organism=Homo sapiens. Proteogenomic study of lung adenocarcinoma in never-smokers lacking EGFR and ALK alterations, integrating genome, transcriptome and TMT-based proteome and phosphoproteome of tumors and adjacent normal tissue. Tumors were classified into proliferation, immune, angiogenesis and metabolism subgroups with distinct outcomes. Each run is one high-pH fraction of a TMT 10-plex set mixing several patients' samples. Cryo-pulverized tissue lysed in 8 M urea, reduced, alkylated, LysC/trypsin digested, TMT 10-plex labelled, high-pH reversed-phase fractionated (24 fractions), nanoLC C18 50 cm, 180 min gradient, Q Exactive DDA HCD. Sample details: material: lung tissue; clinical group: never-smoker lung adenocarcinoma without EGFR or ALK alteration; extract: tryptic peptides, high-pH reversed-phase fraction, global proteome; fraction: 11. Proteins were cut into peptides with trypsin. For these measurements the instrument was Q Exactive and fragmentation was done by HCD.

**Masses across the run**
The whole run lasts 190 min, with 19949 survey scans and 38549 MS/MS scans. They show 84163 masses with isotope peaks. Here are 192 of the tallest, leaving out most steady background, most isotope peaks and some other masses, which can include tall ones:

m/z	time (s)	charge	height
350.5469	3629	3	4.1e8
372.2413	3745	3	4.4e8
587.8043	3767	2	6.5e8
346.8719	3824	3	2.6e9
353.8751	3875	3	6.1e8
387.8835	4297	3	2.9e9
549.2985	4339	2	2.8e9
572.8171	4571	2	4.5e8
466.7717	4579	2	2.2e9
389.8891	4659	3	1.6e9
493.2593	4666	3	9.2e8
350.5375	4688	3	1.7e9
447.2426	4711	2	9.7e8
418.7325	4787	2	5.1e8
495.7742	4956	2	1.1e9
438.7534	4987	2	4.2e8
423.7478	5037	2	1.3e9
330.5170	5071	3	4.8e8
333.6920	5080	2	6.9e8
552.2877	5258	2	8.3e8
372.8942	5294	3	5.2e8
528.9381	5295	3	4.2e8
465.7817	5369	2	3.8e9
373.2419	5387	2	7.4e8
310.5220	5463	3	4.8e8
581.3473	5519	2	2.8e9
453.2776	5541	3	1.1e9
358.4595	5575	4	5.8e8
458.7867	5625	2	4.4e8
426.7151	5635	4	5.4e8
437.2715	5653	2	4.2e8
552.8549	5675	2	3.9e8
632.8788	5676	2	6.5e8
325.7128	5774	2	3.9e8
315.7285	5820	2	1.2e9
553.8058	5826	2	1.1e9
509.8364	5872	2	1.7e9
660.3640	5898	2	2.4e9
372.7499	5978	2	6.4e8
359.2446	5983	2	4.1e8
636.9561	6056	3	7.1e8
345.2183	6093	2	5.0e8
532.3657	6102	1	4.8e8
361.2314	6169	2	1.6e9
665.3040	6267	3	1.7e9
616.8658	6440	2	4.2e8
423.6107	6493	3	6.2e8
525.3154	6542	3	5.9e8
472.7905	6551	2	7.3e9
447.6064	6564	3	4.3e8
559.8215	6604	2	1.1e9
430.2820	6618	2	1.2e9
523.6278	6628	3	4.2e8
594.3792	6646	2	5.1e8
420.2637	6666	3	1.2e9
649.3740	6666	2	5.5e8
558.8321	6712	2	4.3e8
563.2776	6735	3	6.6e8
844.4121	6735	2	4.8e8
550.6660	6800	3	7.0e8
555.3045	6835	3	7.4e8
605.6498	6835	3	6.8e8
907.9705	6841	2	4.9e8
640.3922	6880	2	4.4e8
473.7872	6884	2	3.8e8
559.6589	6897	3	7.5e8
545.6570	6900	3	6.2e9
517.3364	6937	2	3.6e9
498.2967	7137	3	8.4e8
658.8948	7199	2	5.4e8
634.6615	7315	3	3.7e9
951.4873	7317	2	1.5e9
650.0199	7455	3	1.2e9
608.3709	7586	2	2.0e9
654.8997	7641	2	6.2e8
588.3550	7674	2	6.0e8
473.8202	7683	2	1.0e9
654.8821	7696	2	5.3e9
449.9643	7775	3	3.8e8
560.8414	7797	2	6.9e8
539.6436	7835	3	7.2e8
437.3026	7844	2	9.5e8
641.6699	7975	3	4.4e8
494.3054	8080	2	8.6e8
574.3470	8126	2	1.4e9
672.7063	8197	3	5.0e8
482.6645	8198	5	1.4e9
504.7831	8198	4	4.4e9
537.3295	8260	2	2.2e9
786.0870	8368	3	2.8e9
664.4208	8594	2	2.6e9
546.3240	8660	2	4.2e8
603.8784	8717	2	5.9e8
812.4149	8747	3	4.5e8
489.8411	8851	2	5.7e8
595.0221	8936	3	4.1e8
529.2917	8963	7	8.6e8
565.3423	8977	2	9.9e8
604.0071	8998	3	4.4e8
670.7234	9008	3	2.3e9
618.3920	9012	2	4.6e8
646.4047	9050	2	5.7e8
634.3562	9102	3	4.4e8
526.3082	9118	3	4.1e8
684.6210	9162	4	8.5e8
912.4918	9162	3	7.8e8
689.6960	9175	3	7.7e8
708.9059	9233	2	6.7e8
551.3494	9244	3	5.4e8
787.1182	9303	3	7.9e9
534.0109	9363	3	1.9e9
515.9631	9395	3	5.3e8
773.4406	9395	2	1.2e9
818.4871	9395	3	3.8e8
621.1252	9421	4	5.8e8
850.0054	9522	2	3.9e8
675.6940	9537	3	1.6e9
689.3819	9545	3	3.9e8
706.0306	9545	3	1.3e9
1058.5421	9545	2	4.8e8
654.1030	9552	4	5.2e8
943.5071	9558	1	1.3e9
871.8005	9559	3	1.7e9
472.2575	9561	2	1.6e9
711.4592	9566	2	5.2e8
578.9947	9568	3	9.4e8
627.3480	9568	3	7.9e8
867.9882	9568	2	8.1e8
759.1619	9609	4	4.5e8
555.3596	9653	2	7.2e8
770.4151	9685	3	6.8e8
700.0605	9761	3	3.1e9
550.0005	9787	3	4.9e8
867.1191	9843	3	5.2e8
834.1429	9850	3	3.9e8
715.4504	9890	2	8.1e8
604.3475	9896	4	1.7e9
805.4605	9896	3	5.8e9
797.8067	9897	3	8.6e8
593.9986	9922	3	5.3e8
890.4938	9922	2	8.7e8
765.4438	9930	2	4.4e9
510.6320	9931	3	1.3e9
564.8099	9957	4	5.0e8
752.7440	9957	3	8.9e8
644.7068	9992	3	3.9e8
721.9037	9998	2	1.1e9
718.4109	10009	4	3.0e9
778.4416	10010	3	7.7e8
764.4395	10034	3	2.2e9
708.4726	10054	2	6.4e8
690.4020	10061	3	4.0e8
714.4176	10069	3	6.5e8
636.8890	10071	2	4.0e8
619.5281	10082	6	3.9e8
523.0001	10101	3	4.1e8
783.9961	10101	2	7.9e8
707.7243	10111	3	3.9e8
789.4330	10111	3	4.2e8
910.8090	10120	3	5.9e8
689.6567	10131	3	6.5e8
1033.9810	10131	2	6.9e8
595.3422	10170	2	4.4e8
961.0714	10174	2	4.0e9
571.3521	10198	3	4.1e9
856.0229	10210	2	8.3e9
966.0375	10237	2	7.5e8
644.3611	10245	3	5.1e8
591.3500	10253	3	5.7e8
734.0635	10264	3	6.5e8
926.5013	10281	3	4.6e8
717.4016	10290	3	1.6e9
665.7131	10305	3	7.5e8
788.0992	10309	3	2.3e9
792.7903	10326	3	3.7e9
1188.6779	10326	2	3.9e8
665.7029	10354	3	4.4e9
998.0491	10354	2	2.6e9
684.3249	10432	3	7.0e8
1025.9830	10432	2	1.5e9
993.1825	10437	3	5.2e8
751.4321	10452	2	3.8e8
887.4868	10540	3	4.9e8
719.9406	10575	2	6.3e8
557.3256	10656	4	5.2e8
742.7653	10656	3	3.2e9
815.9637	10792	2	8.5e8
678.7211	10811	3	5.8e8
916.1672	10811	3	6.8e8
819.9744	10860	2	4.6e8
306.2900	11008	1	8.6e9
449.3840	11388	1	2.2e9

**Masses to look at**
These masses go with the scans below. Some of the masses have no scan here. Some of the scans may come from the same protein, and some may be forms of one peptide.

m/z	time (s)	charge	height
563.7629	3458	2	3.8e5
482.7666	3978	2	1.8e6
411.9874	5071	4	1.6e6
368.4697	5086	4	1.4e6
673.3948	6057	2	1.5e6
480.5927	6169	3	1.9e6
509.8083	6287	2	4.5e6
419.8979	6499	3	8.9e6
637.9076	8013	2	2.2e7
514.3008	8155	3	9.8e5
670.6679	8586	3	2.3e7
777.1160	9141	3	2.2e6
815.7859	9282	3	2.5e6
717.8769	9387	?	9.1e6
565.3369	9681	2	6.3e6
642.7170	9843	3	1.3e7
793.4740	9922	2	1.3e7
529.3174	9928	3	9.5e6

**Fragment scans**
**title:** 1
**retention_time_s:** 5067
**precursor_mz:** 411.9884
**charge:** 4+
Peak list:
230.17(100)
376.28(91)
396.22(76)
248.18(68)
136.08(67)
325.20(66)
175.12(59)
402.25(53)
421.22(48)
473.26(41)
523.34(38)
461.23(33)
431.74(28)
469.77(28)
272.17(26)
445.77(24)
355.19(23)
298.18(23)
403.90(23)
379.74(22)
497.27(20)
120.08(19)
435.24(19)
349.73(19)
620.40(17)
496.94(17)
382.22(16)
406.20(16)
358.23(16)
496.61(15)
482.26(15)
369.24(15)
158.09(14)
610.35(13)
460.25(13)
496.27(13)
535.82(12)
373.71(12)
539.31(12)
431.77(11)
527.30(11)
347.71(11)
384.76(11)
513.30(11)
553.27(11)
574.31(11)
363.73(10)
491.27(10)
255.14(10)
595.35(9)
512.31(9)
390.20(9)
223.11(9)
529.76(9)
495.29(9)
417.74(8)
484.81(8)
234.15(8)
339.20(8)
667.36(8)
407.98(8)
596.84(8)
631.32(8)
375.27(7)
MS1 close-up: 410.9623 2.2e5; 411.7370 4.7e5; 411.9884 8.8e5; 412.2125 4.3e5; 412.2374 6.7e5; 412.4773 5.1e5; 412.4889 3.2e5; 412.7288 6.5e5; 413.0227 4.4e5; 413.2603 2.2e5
Fragment annotation:
175.12 → y(1)+ +R
272.17 → y(2)+ +P
435.24 → y(3)+ +Y
421.22 → y(6)++ +SYR
402.25 → b(3)++ +[+229.1629]-K[+229.1629]TD
445.77 → b(4)++ +S
527.30 → b(5)++ +Y
403.90 → b(6)+++ +R
158.09 → y(1)-NH3+
255.14 → y(2)-NH3+
574.31 → y(4)-NH3+
596.84 → b(6)-NH3++
136.08 → imm(Y)
230.17 → whole tag
Call: [+229.1629]-K[+229.1629]TDSYRYPR as its M+1 isotope
ID confidence: confident, 99%
Other candidates: none found
From: Dipeptidyl peptidase 9 (DPP9, Q86TI2)

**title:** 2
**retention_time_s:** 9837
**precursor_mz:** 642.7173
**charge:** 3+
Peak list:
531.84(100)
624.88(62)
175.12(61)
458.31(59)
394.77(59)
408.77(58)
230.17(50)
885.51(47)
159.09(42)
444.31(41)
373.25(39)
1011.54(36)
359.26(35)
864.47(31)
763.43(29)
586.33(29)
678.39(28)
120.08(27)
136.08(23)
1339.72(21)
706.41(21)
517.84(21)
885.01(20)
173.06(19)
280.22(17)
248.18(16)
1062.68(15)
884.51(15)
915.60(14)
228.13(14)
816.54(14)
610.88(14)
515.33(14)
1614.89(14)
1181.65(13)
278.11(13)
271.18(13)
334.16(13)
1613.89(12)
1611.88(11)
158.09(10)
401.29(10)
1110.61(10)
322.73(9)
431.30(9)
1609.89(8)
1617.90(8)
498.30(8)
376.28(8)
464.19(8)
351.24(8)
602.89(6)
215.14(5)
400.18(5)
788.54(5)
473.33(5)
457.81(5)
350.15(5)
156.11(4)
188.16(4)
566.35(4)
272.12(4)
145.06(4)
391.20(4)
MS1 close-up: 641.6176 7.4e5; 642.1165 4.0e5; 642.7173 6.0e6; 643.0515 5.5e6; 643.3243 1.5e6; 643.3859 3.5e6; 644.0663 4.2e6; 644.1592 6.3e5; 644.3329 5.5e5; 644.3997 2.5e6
Fragment annotation:
175.12 → y(1)+ +R
401.29 → y(3)+ +LL
515.33 → y(4)+ +N
678.39 → y(5)+ +Y
864.47 → y(6)+ +W
1011.54 → y(7)+ +F
1110.61 → y(8)+ +V
1181.65 → y(9)+ +A
1339.72 → y(11)+ +GT
322.73 → b(2)++ +[+229.1629]-K[+229.1629]G
373.25 → b(3)++ +T
816.54 → b(4)+ +A
408.77 → b(4)++
915.60 → b(5)+ +V
458.31 → b(5)++
1062.68 → b(6)+ +F
531.84 → b(6)++
624.88 → b(7)++ +W
706.41 → b(8)++ +Y
763.43 → b(9)++ +N
158.09 → y(1)-NH3+
271.18 → y(2)-NH3+
498.30 → y(4)-NH3+
788.54 → a(4)+
228.13 → int. NL
278.11 → int. YN
334.16 → int. FW
350.15 → int. WY
391.20 → int. YNL
464.19 → int. WYN
120.08 → imm(F)
136.08 → imm(Y)
159.09 → imm(W)
230.17 → whole tag
Call: [+229.1629]-K[+229.1629]GTAVFWYNLLR
ID confidence: confident, 99%
Other candidates: none found
From: Prolyl 4-hydroxylase subunit alpha-2 (P4HA2, O15460)

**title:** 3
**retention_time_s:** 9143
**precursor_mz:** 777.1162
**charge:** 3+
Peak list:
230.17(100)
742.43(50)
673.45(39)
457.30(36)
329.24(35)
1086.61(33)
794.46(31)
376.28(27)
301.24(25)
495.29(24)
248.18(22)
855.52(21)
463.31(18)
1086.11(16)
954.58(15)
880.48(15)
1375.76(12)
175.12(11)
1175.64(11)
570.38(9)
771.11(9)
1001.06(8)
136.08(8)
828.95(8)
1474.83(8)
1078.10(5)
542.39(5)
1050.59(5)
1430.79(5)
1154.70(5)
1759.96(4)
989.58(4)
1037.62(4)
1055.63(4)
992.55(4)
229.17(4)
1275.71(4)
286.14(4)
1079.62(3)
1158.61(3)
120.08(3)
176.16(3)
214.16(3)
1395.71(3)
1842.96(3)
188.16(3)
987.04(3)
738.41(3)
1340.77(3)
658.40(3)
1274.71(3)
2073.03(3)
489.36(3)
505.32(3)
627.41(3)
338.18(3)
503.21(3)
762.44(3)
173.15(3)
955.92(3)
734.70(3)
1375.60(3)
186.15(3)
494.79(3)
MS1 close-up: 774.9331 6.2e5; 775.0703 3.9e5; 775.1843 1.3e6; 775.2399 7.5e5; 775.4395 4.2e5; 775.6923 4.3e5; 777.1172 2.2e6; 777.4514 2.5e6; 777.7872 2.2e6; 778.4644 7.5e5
Fragment annotation:
376.28 → y(1)+ +K[+229.1629]
463.31 → y(2)+ +S
673.45 → y(4)+ +PL
989.58 → y(6)+ +C[+57.0215]R
495.29 → y(6)++
1175.64 → y(8)+ +GE
1274.71 → y(9)+ +V
1375.76 → y(10)+ +T
1474.83 → y(11)+ +V
794.46 → y(12)++ +I
1759.96 → y(14)+ +GD
880.48 → y(14)++
1001.06 → y(16)++ +QI
329.24 → b(1)+ +[+229.1629]-V
457.30 → b(2)+ +Q
570.38 → b(3)+ +I
627.41 → b(4)+ +G
742.43 → b(5)+ +D
855.52 → b(6)+ +I
954.58 → b(7)+ +V
1055.63 → b(8)+ +T
1154.70 → b(9)+ +V
1340.77 → b(11)+ +GE
828.95 → b(13)++ +C[+57.0215]R
1158.61 → y(8)-NH3+
992.55 → y(16)-NH3++
1037.62 → b(8)-H2O+
301.24 → a(1)+
542.39 → a(3)+
771.11 → p-H2O+++
286.14 → int. IGD
503.21 → int. GEC[+57.0215]R
230.17 → whole tag
1275.71 → y(9)+ M+1
Call: [+229.1629]-VQIGDIVTVGEC[+57.0215]RPLSK[+229.1629]
ID confidence: confident, 99%
Other candidates: none found
From: Small ribosomal subunit protein uS17 (RPS11, P62280)

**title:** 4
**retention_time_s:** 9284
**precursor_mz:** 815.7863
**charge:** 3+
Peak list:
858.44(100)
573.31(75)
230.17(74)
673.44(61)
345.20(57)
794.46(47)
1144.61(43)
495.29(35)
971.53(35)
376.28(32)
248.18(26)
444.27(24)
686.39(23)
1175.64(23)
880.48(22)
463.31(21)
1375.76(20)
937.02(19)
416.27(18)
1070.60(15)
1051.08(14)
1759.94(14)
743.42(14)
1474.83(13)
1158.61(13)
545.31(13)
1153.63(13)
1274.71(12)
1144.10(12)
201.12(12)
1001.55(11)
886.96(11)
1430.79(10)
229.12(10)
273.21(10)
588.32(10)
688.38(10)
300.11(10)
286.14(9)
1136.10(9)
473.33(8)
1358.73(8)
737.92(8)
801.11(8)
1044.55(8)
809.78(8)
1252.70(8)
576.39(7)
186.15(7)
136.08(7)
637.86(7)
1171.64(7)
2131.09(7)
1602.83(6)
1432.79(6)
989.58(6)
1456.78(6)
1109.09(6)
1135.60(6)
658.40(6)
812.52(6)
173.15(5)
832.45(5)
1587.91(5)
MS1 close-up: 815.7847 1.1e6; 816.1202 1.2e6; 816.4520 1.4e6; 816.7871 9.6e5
Compared with scan 3, this peptide measures about 116.01 Da heavier. The peaks in common include scan 3's y(6)++, y(8)+, y(9)+, y(10)+, y(11)+, y(12)++, y(14)+ and y(14)++. Shifted by that mass: that scan's b(2)+ to 573.31 (b(3)+ here), b(3)+ to 686.39 (b(4)+ here), b(4)+ to 743.42 (b(5)+ here), b(5)+ to 858.44 (b(6)+ here), b(6)+ to 971.53 (b(7)+ here).
Fragment annotation:
376.28 → y(1)+ +K[+229.1629]
463.31 → y(2)+ +S
576.39 → y(3)+ +L
673.44 → y(4)+ +P
989.58 → y(6)+ +C[+57.0215]R
495.29 → y(6)++
1175.64 → y(8)+ +GE
588.32 → y(8)++
1274.71 → y(9)+ +V
637.86 → y(9)++
1375.76 → y(10)+ +T
688.38 → y(10)++
1474.83 → y(11)+ +V
737.92 → y(11)++
1587.91 → y(12)+ +I
794.46 → y(12)++
1759.94 → y(14)+ +GD
880.48 → y(14)++
937.02 → y(15)++ +I
1001.55 → y(16)++ +Q[+0.9840]
1051.08 → y(17)++ +V
345.20 → b(1)+ +[+229.1629]-D
444.27 → b(2)+ +V
573.31 → b(3)+ +Q[+0.9840]
686.39 → b(4)+ +I
743.42 → b(5)+ +G
858.44 → b(6)+ +D
971.53 → b(7)+ +I
1070.60 → b(8)+ +V
1171.64 → b(9)+ +T
1456.78 → b(12)+ +VGE
886.96 → b(14)++ +C[+57.0215]R
812.52 → y(5)-NH3+
1158.61 → y(8)-NH3+
1358.73 → y(10)-NH3+
1153.63 → b(9)-H2O+
1252.70 → b(10)-H2O+
416.27 → a(2)+
545.31 → a(3)+
658.40 → a(4)+
809.78 → p-H2O+++
201.12 → int. VT
229.12 → int. VQ[+0.9840]
286.14 → int. IGD
230.17 → whole tag
Call: [+229.1629]-DVQ[+0.9840]IGDIVTVGEC[+57.0215]RPLSK[+229.1629]
ID confidence: confident, 99%
Other candidates: none found
From: Small ribosomal subunit protein uS17 (RPS11, P62280)

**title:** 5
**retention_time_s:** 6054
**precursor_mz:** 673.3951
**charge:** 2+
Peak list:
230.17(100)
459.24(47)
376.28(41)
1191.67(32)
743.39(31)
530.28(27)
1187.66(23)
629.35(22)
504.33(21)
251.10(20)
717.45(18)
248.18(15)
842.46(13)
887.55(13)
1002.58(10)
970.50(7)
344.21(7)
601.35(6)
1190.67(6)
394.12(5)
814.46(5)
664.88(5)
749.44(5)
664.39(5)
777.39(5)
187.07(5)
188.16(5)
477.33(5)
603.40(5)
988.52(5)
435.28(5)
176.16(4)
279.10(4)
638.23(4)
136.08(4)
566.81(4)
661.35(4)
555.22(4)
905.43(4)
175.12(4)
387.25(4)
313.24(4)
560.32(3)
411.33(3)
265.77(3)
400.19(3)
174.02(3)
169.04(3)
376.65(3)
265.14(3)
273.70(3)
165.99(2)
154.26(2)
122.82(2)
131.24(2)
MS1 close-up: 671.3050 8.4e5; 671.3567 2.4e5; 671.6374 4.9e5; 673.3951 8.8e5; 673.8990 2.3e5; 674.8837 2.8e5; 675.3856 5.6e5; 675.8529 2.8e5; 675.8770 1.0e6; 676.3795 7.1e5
Fragment annotation:
376.28 → y(1)+ +K[+229.1629]
504.33 → y(2)+ +Q
603.40 → y(3)+ +V
717.45 → y(4)+ +N
887.55 → y(6)+ +AV
1002.58 → y(7)+ +D
344.21 → b(1)+ +[+229.1629]-N
459.24 → b(2)+ +D
530.28 → b(3)+ +A
629.35 → b(4)+ +V
743.39 → b(5)+ +N
842.46 → b(6)+ +V
601.35 → a(4)+
814.46 → a(6)+
664.39 → p-H2O++
664.88 → p-NH3++
187.07 → int. DA
400.19 → int. DAVN
230.17 → whole tag
Call: [+229.1629]-NDAVNVQK[+229.1629]
ID confidence: confident, 99%
Other candidates: none found
From: DNA-directed RNA polymerase II subunit RPB2 (POLR2B, P30876)

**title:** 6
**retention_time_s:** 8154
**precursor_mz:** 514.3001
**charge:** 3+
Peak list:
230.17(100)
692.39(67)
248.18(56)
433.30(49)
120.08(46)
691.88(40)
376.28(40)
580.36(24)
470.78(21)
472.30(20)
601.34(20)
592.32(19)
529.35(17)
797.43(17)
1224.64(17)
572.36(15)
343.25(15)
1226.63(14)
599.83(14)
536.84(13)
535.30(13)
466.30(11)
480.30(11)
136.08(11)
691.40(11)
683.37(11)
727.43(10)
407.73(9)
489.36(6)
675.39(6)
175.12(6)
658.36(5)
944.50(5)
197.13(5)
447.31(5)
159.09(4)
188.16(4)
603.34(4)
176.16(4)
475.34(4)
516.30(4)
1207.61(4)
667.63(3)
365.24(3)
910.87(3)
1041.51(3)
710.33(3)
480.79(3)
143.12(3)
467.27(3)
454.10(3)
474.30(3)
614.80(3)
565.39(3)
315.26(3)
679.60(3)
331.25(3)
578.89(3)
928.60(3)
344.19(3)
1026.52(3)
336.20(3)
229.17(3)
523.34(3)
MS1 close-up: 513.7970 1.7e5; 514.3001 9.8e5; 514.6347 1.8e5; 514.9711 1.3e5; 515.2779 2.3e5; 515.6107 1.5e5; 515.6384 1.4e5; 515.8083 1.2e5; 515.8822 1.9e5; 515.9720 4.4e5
Fragment annotation:
376.28 → y(1)+ +K[+229.1629]
433.30 → y(2)+ +G
580.36 → y(3)+ +F
727.43 → y(4)+ +F
470.78 → y(6)++ +GR
535.30 → y(7)++ +E
599.83 → y(8)++ +E
343.25 → b(1)+ +[+229.1629]-L
472.30 → b(2)+ +E
601.34 → b(3)+ +E
658.36 → b(4)+ +G
407.73 → b(5)++ +R
797.43 → b(5)-NH3+
944.50 → b(6)-NH3+
315.26 → a(1)+
120.08 → imm(F)
230.17 → whole tag
Call: [+229.1629]-LEEGRFFGK[+229.1629]
ID confidence: confident, 99%
Other candidates: none found
From: Isoform 5 of Synaptotagmin-like protein 2 (SYTL2, Q9HCH5-7)

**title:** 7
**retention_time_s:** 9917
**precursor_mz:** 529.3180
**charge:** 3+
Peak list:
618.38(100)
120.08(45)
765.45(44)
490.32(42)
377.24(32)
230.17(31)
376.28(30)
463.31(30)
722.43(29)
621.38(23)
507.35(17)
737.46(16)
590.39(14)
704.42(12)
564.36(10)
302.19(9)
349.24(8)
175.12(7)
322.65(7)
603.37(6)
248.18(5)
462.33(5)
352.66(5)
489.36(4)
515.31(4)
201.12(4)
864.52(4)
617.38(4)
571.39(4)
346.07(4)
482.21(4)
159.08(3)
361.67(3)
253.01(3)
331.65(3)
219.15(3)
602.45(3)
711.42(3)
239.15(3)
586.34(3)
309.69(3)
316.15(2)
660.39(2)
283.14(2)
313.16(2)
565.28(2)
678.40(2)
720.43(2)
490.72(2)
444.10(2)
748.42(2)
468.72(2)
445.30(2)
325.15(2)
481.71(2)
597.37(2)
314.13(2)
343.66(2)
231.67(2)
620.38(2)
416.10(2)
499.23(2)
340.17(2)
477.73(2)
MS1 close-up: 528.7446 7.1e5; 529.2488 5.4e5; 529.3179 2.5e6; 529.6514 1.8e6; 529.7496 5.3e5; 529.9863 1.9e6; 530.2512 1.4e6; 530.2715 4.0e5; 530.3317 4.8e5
Fragment annotation:
376.28 → y(1)+ +K[+229.1629]
463.31 → y(2)+ +S
564.36 → y(3)+ +T
621.38 → y(4)+ +G
722.43 → y(5)+ +T
377.24 → b(1)+ +[+229.1629]-F
490.32 → b(2)+ +L
618.38 → b(3)+ +Q
765.45 → b(4)+ +F
864.52 → b(5)+ +V
445.30 → y(2)-H2O+
603.37 → y(4)-H2O+
302.19 → y(4)-H2O++
704.42 → y(5)-H2O+
748.42 → b(4)-NH3+
349.24 → a(1)+
462.33 → a(2)+
590.39 → a(3)+
737.46 → a(4)+
159.08 → int. TG
201.12 → int. VT
120.08 → imm(F)
230.17 → whole tag
Call: [+229.1629]-FLQFVTGTSK[+229.1629]
ID confidence: confident, 99%
Other candidates: none found
From: E3 ubiquitin-protein ligase HUWE1 (HUWE1, Q7Z6Z7)

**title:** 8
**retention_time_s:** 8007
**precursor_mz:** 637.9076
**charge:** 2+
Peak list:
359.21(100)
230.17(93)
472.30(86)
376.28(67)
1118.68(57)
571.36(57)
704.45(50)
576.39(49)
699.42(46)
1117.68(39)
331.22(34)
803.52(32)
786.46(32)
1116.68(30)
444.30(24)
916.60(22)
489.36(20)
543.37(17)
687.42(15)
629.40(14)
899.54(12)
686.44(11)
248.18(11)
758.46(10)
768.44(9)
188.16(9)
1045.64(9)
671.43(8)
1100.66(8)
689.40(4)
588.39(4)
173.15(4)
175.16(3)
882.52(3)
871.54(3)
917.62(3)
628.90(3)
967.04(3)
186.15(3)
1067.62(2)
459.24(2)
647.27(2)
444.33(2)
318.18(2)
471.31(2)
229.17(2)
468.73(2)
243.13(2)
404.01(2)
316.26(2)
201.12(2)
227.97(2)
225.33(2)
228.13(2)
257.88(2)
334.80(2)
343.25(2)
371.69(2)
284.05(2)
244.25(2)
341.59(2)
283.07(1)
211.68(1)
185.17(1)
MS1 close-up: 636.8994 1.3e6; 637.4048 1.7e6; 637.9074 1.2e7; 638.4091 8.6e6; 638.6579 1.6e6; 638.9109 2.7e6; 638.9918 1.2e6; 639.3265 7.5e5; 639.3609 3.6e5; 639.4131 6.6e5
Fragment annotation:
376.28 → y(1)+ +K[+229.1629]
489.36 → y(2)+ +L
576.39 → y(3)+ +S
704.45 → y(4)+ +Q
803.52 → y(5)+ +V
916.60 → y(6)+ +L
359.21 → b(1)+ +[+229.1629]-E
472.30 → b(2)+ +L
571.36 → b(3)+ +V
699.42 → b(4)+ +Q
786.46 → b(5)+ +S
899.54 → b(6)+ +L
686.44 → y(4)-H2O+
687.42 → y(4)-NH3+
768.44 → b(5)-H2O+
331.22 → a(1)+
444.30 → a(2)+
543.37 → a(3)+
671.43 → a(4)+
758.46 → a(5)+
871.54 → a(6)+
628.90 → p-H2O++
629.40 → p-NH3++
201.12 → int. SL
228.13 → int. VQ
230.17 → whole tag
Call: [+229.1629]-ELVQSLK[+229.1629]
ID confidence: leaning, 65%
Other candidates: [+229.1629]-EIVQSLK[+229.1629] (doubtful, 30%)
I/L variants: identical fragment masses.
From: Prolyl 4-hydroxylase subunit alpha-2 (P4HA2, O15460) (or a close relative)

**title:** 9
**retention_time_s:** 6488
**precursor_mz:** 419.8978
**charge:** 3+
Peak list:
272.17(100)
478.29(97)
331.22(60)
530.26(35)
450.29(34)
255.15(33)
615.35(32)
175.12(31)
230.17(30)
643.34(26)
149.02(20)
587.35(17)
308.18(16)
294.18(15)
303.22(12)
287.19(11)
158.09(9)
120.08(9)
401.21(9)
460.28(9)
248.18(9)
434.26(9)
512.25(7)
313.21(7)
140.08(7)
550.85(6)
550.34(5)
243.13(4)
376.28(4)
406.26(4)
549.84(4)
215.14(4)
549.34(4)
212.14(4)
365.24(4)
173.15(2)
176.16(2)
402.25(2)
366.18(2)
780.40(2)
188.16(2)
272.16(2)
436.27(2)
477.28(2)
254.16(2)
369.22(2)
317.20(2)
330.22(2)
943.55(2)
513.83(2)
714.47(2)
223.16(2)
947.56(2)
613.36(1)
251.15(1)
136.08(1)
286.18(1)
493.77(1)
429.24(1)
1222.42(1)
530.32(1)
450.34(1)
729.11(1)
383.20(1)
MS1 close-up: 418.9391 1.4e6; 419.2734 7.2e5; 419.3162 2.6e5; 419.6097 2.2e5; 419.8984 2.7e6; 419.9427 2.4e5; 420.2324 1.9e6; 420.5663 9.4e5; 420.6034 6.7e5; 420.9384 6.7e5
Fragment annotation:
175.12 → y(1)+ +R
272.17 → y(2)+ +P
401.21 → y(3)+ +E
530.26 → y(4)+ +E
643.34 → y(5)+ +I
780.40 → y(6)+ +H
331.22 → b(1)+ +[+229.1629]-T
478.29 → b(2)+ +F
615.35 → b(3)+ +H
308.18 → b(3)++
429.24 → b(5)++ +IE
158.09 → y(1)-NH3+
254.16 → y(2)-H2O+
255.15 → y(2)-NH3+
383.20 → y(3)-H2O+
512.25 → y(4)-H2O+
460.28 → b(2)-H2O+
303.22 → a(1)+
450.29 → a(2)+
587.35 → a(3)+
215.14 → int. IE-CO
223.16 → int. HI-CO
243.13 → int. IE
251.15 → int. HI
120.08 → imm(F)
230.17 → whole tag
Call: [+229.1629]-TFHIEEPR
ID confidence: confident, 99%
Other candidates: none found
From: GPI-anchor transamidase component PIGT (PIGT, Q969N2)

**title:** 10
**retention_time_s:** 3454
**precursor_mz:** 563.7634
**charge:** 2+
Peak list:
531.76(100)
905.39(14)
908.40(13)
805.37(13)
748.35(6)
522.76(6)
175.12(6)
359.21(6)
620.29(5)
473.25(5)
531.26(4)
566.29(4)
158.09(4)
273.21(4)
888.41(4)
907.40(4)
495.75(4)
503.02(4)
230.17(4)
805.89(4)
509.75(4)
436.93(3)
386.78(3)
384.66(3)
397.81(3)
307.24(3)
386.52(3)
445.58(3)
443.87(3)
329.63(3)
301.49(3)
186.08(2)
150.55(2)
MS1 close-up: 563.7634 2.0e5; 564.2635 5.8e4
Fragment annotation:
175.12 → y(1)+ +R
384.66 → y(6)++
359.21 → b(1)+ +[+229.1629]-E
620.29 → b(3)+ +TC[+57.0215]
748.35 → b(4)+ +Q
805.37 → b(5)+ +G
158.09 → y(1)-NH3+
888.41 → b(6)-CH4SO+
531.76 → p-CH4SO++
230.17 → whole tag
Call: [+229.1629]-ETC[+57.0215]QGM[+15.9949]R
ID confidence: confident, 98%
Other candidates: none found
From: DNA-directed RNA polymerase II subunit RPB2 (POLR2B, P30876)

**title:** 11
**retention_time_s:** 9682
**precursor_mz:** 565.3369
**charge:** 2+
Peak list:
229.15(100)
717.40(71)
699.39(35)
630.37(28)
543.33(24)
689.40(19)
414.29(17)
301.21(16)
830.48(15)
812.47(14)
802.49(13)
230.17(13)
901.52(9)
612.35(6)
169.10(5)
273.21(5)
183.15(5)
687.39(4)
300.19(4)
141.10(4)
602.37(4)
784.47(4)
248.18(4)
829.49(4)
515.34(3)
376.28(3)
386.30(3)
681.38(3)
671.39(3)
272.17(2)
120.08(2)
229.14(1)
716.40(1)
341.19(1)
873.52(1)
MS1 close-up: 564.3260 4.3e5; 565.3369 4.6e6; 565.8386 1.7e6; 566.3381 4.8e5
Fragment annotation:
229.15 → y(2)+ +PI
300.19 → y(3)+ +A
301.21 → b(1)+ +[+229.1629]-A
414.29 → b(2)+ +L
543.33 → b(3)+ +E
630.37 → b(4)+ +S
717.40 → b(5)+ +S
830.48 → b(6)+ +I
901.52 → b(7)+ +A
612.35 → b(4)-H2O+
699.39 → b(5)-H2O+
812.47 → b(6)-H2O+
273.21 → a(1)+
386.30 → a(2)+
515.34 → a(3)+
602.37 → a(4)+
689.40 → a(5)+
802.49 → a(6)+
873.52 → a(7)+
141.10 → int. AP-CO
169.10 → int. AP
230.17 → whole tag
Call: [+229.1629]-ALESSIAPI
ID confidence: confident, 99%
Other candidates: none found
From: RuvB-like 1 (RUVBL1, Q9Y265)

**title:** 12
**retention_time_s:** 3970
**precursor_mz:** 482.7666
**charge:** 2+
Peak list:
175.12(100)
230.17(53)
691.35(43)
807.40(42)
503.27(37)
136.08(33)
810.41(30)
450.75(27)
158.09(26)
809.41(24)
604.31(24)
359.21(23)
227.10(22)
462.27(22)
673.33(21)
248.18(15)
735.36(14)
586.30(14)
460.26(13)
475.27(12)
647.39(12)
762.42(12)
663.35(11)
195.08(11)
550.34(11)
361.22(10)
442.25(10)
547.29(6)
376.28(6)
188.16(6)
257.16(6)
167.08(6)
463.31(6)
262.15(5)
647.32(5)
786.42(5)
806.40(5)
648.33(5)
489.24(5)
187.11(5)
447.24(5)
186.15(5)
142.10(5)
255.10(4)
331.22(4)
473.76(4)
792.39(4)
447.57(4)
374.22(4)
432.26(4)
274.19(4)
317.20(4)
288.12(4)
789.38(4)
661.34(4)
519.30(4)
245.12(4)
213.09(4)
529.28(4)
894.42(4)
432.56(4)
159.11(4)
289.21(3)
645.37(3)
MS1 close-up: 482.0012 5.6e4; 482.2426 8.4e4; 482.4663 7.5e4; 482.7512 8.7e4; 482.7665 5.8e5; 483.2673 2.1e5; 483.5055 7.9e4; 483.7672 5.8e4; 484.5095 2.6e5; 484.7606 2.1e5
Fragment annotation:
175.12 → y(1)+ +R
274.19 → y(2)+ +V
361.22 → y(3)+ +S
462.27 → y(4)+ +T
648.33 → y(6)+ +GE
317.20 → b(1)+ +[+229.1629]-S
374.22 → b(2)+ +G
503.27 → b(3)+ +E
604.31 → b(4)+ +T
691.35 → b(5)+ +S
158.09 → y(1)-NH3+
257.16 → y(2)-NH3+
586.30 → b(4)-H2O+
673.33 → b(5)-H2O+
289.21 → a(1)+
475.27 → a(3)+
663.35 → a(5)+
473.76 → p-H2O++
159.11 → int. SV-CO
187.11 → int. SV
288.12 → int. GET
230.17 → whole tag
Call: [+229.1629]-SGETSVR
ID confidence: confident, 99%
Other candidates: none found
From: E3 ubiquitin-protein ligase HUWE1 (HUWE1, Q7Z6Z7)

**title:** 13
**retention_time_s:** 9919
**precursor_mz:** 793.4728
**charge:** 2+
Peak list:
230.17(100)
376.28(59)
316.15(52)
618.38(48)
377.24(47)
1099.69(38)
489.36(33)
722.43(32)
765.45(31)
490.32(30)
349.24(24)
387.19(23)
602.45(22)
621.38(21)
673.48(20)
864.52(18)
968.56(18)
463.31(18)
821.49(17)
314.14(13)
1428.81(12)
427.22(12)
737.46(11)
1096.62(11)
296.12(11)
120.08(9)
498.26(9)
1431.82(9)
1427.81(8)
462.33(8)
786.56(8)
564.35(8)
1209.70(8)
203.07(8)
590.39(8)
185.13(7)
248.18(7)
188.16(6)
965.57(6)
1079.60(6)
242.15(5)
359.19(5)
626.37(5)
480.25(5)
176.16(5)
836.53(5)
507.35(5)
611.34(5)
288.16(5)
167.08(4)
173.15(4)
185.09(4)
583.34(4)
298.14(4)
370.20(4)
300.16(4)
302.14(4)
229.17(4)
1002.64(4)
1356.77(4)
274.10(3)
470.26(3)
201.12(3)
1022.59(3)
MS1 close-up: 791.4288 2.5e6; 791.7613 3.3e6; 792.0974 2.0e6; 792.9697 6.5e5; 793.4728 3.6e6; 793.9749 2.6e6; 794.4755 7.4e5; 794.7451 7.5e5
Same neutral mass as scan 7, at another charge and at about the same time. Recurring here: scan 7's b(3)+, b(4)+, b(5)+, y(1)+, y(2)+, y(3)+, y(4)+ and y(5)+.
Fragment annotation:
376.28 → y(1)+ +K[+229.1629]
463.31 → y(2)+ +S
564.35 → y(3)+ +T
621.38 → y(4)+ +G
722.43 → y(5)+ +T
821.49 → y(6)+ +V
968.56 → y(7)+ +F
1096.62 → y(8)+ +Q
1209.70 → y(9)+ +L
377.24 → b(1)+ +[+229.1629]-F
490.32 → b(2)+ +L
618.38 → b(3)+ +Q
765.45 → b(4)+ +F
864.52 → b(5)+ +V
965.57 → b(6)+ +T
1022.59 → b(7)+ +G
1079.60 → y(8)-NH3+
349.24 → a(1)+
462.33 → a(2)+
590.39 → a(3)+
737.46 → a(4)+
836.53 → a(5)+
201.12 → int. VT
242.15 → int. LQ
359.19 → int. VTGT
120.08 → imm(F)
230.17 → whole tag
Call: [+229.1629]-FLQFVTGTSK[+229.1629]
ID confidence: confident, 99%
Other candidates: none found
From: E3 ubiquitin-protein ligase HUWE1 (HUWE1, Q7Z6Z7)

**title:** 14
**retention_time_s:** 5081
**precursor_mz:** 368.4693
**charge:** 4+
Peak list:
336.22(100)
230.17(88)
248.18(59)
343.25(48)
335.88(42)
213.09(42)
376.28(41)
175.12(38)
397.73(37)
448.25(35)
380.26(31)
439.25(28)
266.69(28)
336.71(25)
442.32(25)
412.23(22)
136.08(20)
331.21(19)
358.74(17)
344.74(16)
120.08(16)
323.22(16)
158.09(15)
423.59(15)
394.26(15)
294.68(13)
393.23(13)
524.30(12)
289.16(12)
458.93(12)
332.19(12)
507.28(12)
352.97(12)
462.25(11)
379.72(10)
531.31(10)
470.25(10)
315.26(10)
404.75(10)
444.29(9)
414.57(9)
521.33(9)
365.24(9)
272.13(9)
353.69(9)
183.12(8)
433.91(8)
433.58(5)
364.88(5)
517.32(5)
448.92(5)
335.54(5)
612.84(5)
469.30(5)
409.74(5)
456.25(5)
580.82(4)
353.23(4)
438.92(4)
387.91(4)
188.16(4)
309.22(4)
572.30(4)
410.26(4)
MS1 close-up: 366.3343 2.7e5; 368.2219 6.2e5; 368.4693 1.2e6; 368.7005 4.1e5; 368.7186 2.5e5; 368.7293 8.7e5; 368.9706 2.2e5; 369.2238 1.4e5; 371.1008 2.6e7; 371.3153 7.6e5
Fragment annotation:
175.12 → y(1)+ +R
266.69 → y(2)++ +K[+229.1629]
331.21 → y(3)++ +E
404.75 → y(4)++ +F
393.23 → b(1)+ +[+229.1629]-Y
507.28 → b(2)+ +N
332.19 → b(3)++ +R
470.25 → b(5)++ +FE
158.09 → y(1)-NH3+
531.31 → y(6)-NH3++
365.24 → a(1)+
120.08 → imm(F)
136.08 → imm(Y)
230.17 → whole tag
Call: [+229.1629]-YNRFEK[+229.1629]R
ID confidence: confident, 99%
Other candidates: none found
From: Small ribosomal subunit protein uS17 (RPS11, P62280)

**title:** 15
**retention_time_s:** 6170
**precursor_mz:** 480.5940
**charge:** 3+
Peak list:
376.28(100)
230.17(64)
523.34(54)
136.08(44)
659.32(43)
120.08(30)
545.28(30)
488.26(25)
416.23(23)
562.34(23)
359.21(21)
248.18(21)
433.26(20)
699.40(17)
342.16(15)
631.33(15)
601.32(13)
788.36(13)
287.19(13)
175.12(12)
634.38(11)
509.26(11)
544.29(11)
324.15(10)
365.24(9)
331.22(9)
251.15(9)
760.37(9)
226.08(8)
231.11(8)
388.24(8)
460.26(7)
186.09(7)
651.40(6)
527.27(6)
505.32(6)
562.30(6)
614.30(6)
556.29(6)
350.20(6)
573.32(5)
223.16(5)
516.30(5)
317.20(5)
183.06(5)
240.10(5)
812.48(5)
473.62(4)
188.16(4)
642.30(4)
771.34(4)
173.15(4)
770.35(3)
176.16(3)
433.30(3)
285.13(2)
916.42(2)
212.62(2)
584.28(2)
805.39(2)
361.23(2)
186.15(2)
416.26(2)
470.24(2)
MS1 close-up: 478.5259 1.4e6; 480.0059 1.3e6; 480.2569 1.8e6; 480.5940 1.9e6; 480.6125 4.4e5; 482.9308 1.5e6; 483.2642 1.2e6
Fragment annotation:
376.28 → y(1)+ +K[+229.1629]
523.34 → y(2)+ +F
651.40 → y(3)+ +Q
359.21 → b(1)+ +[+229.1629]-E
488.26 → b(2)+ +E
545.28 → b(3)+ +G
659.32 → b(4)+ +N
788.36 → b(5)+ +E
916.42 → b(6)+ +Q
634.38 → y(3)-NH3+
470.24 → b(2)-H2O+
527.27 → b(3)-H2O+
642.30 → b(4)-NH3+
770.35 → b(5)-H2O+
331.22 → a(1)+
460.26 → a(2)+
631.33 → a(4)+
760.37 → a(5)+
120.08 → imm(F)
230.17 → whole tag
Call: [+229.1629]-EEGNEQFK[+229.1629] as its M+1 isotope
ID confidence: confident, 99%
Other candidates: none found
From: Tetratricopeptide repeat protein 1 (TTC1, Q99614)

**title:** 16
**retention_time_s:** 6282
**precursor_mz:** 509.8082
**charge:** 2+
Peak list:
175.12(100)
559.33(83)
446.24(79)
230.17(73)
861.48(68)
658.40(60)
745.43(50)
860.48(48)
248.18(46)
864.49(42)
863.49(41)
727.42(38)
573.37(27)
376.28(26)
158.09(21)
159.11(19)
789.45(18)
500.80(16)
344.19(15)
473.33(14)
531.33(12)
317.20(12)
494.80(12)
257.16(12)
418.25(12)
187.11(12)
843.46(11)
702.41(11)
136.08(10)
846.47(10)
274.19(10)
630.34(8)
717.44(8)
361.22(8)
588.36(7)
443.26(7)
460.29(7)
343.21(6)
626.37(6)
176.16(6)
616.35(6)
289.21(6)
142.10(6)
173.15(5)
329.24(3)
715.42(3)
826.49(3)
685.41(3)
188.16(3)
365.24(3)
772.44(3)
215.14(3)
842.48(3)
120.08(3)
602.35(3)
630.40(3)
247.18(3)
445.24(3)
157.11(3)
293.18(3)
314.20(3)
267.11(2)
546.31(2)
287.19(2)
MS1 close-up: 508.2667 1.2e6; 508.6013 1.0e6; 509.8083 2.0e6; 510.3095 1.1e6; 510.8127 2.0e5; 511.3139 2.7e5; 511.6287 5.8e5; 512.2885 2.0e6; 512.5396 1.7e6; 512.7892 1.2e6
Fragment annotation:
175.12 → y(1)+ +R
274.19 → y(2)+ +V
361.22 → y(3)+ +S
460.29 → y(4)+ +V
573.37 → y(5)+ +I
287.19 → y(5)++
702.41 → y(6)+ +E
317.20 → b(1)+ +[+229.1629]-S
446.24 → b(2)+ +E
559.33 → b(3)+ +I
658.40 → b(4)+ +V
745.43 → b(5)+ +S
157.11 → y(1)-H2O+
158.09 → y(1)-NH3+
257.16 → y(2)-NH3+
343.21 → y(3)-H2O+
344.19 → y(3)-NH3+
443.26 → y(4)-NH3+
727.42 → b(5)-H2O+
826.49 → b(6)-H2O+
289.21 → a(1)+
418.25 → a(2)+
531.33 → a(3)+
630.40 → a(4)+
717.44 → a(5)+
500.80 → p-H2O++
159.11 → int. VS-CO
187.11 → int. VS
230.17 → whole tag
Call: [+229.1629]-SEIVSVR
ID confidence: confident, 99%
Other candidates: none found
From: TBC1 domain family member 24 (TBC1D24, Q9ULP9)

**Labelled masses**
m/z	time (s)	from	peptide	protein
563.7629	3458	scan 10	[+229.1629]-ETC[+57.0215]QGM[+15.9949]R	POLR2B
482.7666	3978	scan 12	[+229.1629]-SGETSVR	HUWE1
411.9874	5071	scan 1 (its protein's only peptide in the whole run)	[+229.1629]-K[+229.1629]TDSYRYPR as its M+1 isotope	DPP9 (rests on one peptide)
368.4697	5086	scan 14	[+229.1629]-YNRFEK[+229.1629]R	RPS11
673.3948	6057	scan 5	[+229.1629]-NDAVNVQK[+229.1629]	POLR2B
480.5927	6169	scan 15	[+229.1629]-EEGNEQFK[+229.1629] as its M+1 isotope	TTC1
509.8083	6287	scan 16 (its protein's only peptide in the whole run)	[+229.1629]-SEIVSVR	TBC1D24 (rests on one peptide)
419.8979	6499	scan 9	[+229.1629]-TFHIEEPR	PIGT
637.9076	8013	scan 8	[+229.1629]-ELVQSLK[+229.1629] (I or L uncertain)	P4HA2 (or a close relative)
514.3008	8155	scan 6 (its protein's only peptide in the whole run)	[+229.1629]-LEEGRFFGK[+229.1629]	SYTL2 (rests on one peptide)
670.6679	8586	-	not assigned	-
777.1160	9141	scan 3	[+229.1629]-VQIGDIVTVGEC[+57.0215]RPLSK[+229.1629]	RPS11
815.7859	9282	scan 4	[+229.1629]-DVQ[+0.9840]IGDIVTVGEC[+57.0215]RPLSK[+229.1629]	RPS11
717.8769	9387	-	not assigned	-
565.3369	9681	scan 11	[+229.1629]-ALESSIAPI	RUVBL1
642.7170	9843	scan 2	[+229.1629]-K[+229.1629]GTAVFWYNLLR	P4HA2
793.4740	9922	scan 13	[+229.1629]-FLQFVTGTSK[+229.1629]	HUWE1
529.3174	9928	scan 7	[+229.1629]-FLQFVTGTSK[+229.1629]	HUWE1

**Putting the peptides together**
- Scans 2 and 8: 2 peptides of Prolyl 4-hydroxylase subunit alpha-2 (P4HA2, O15460). These scans cover residues 39-45 and 480-491 of its 535 residues. 1 of the peptides could also come from a close relative.
- Scans 3, 4 and 14: 3 peptides of Small ribosomal subunit protein uS17 (RPS11, P62280). These scans cover residues 99-105 and 119-136 of its 158 residues.
- Scans 5 and 10: 2 peptides of DNA-directed RNA polymerase II subunit RPB2 (POLR2B, P30876). These scans cover residues 835-841 and 1003-1010 of its 1174 residues.
- Scans 7, 12 and 13: 2 peptides of E3 ubiquitin-protein ligase HUWE1 (HUWE1, Q7Z6Z7). These scans cover residues 1644-1650 and 4296-4305 of its 4374 residues.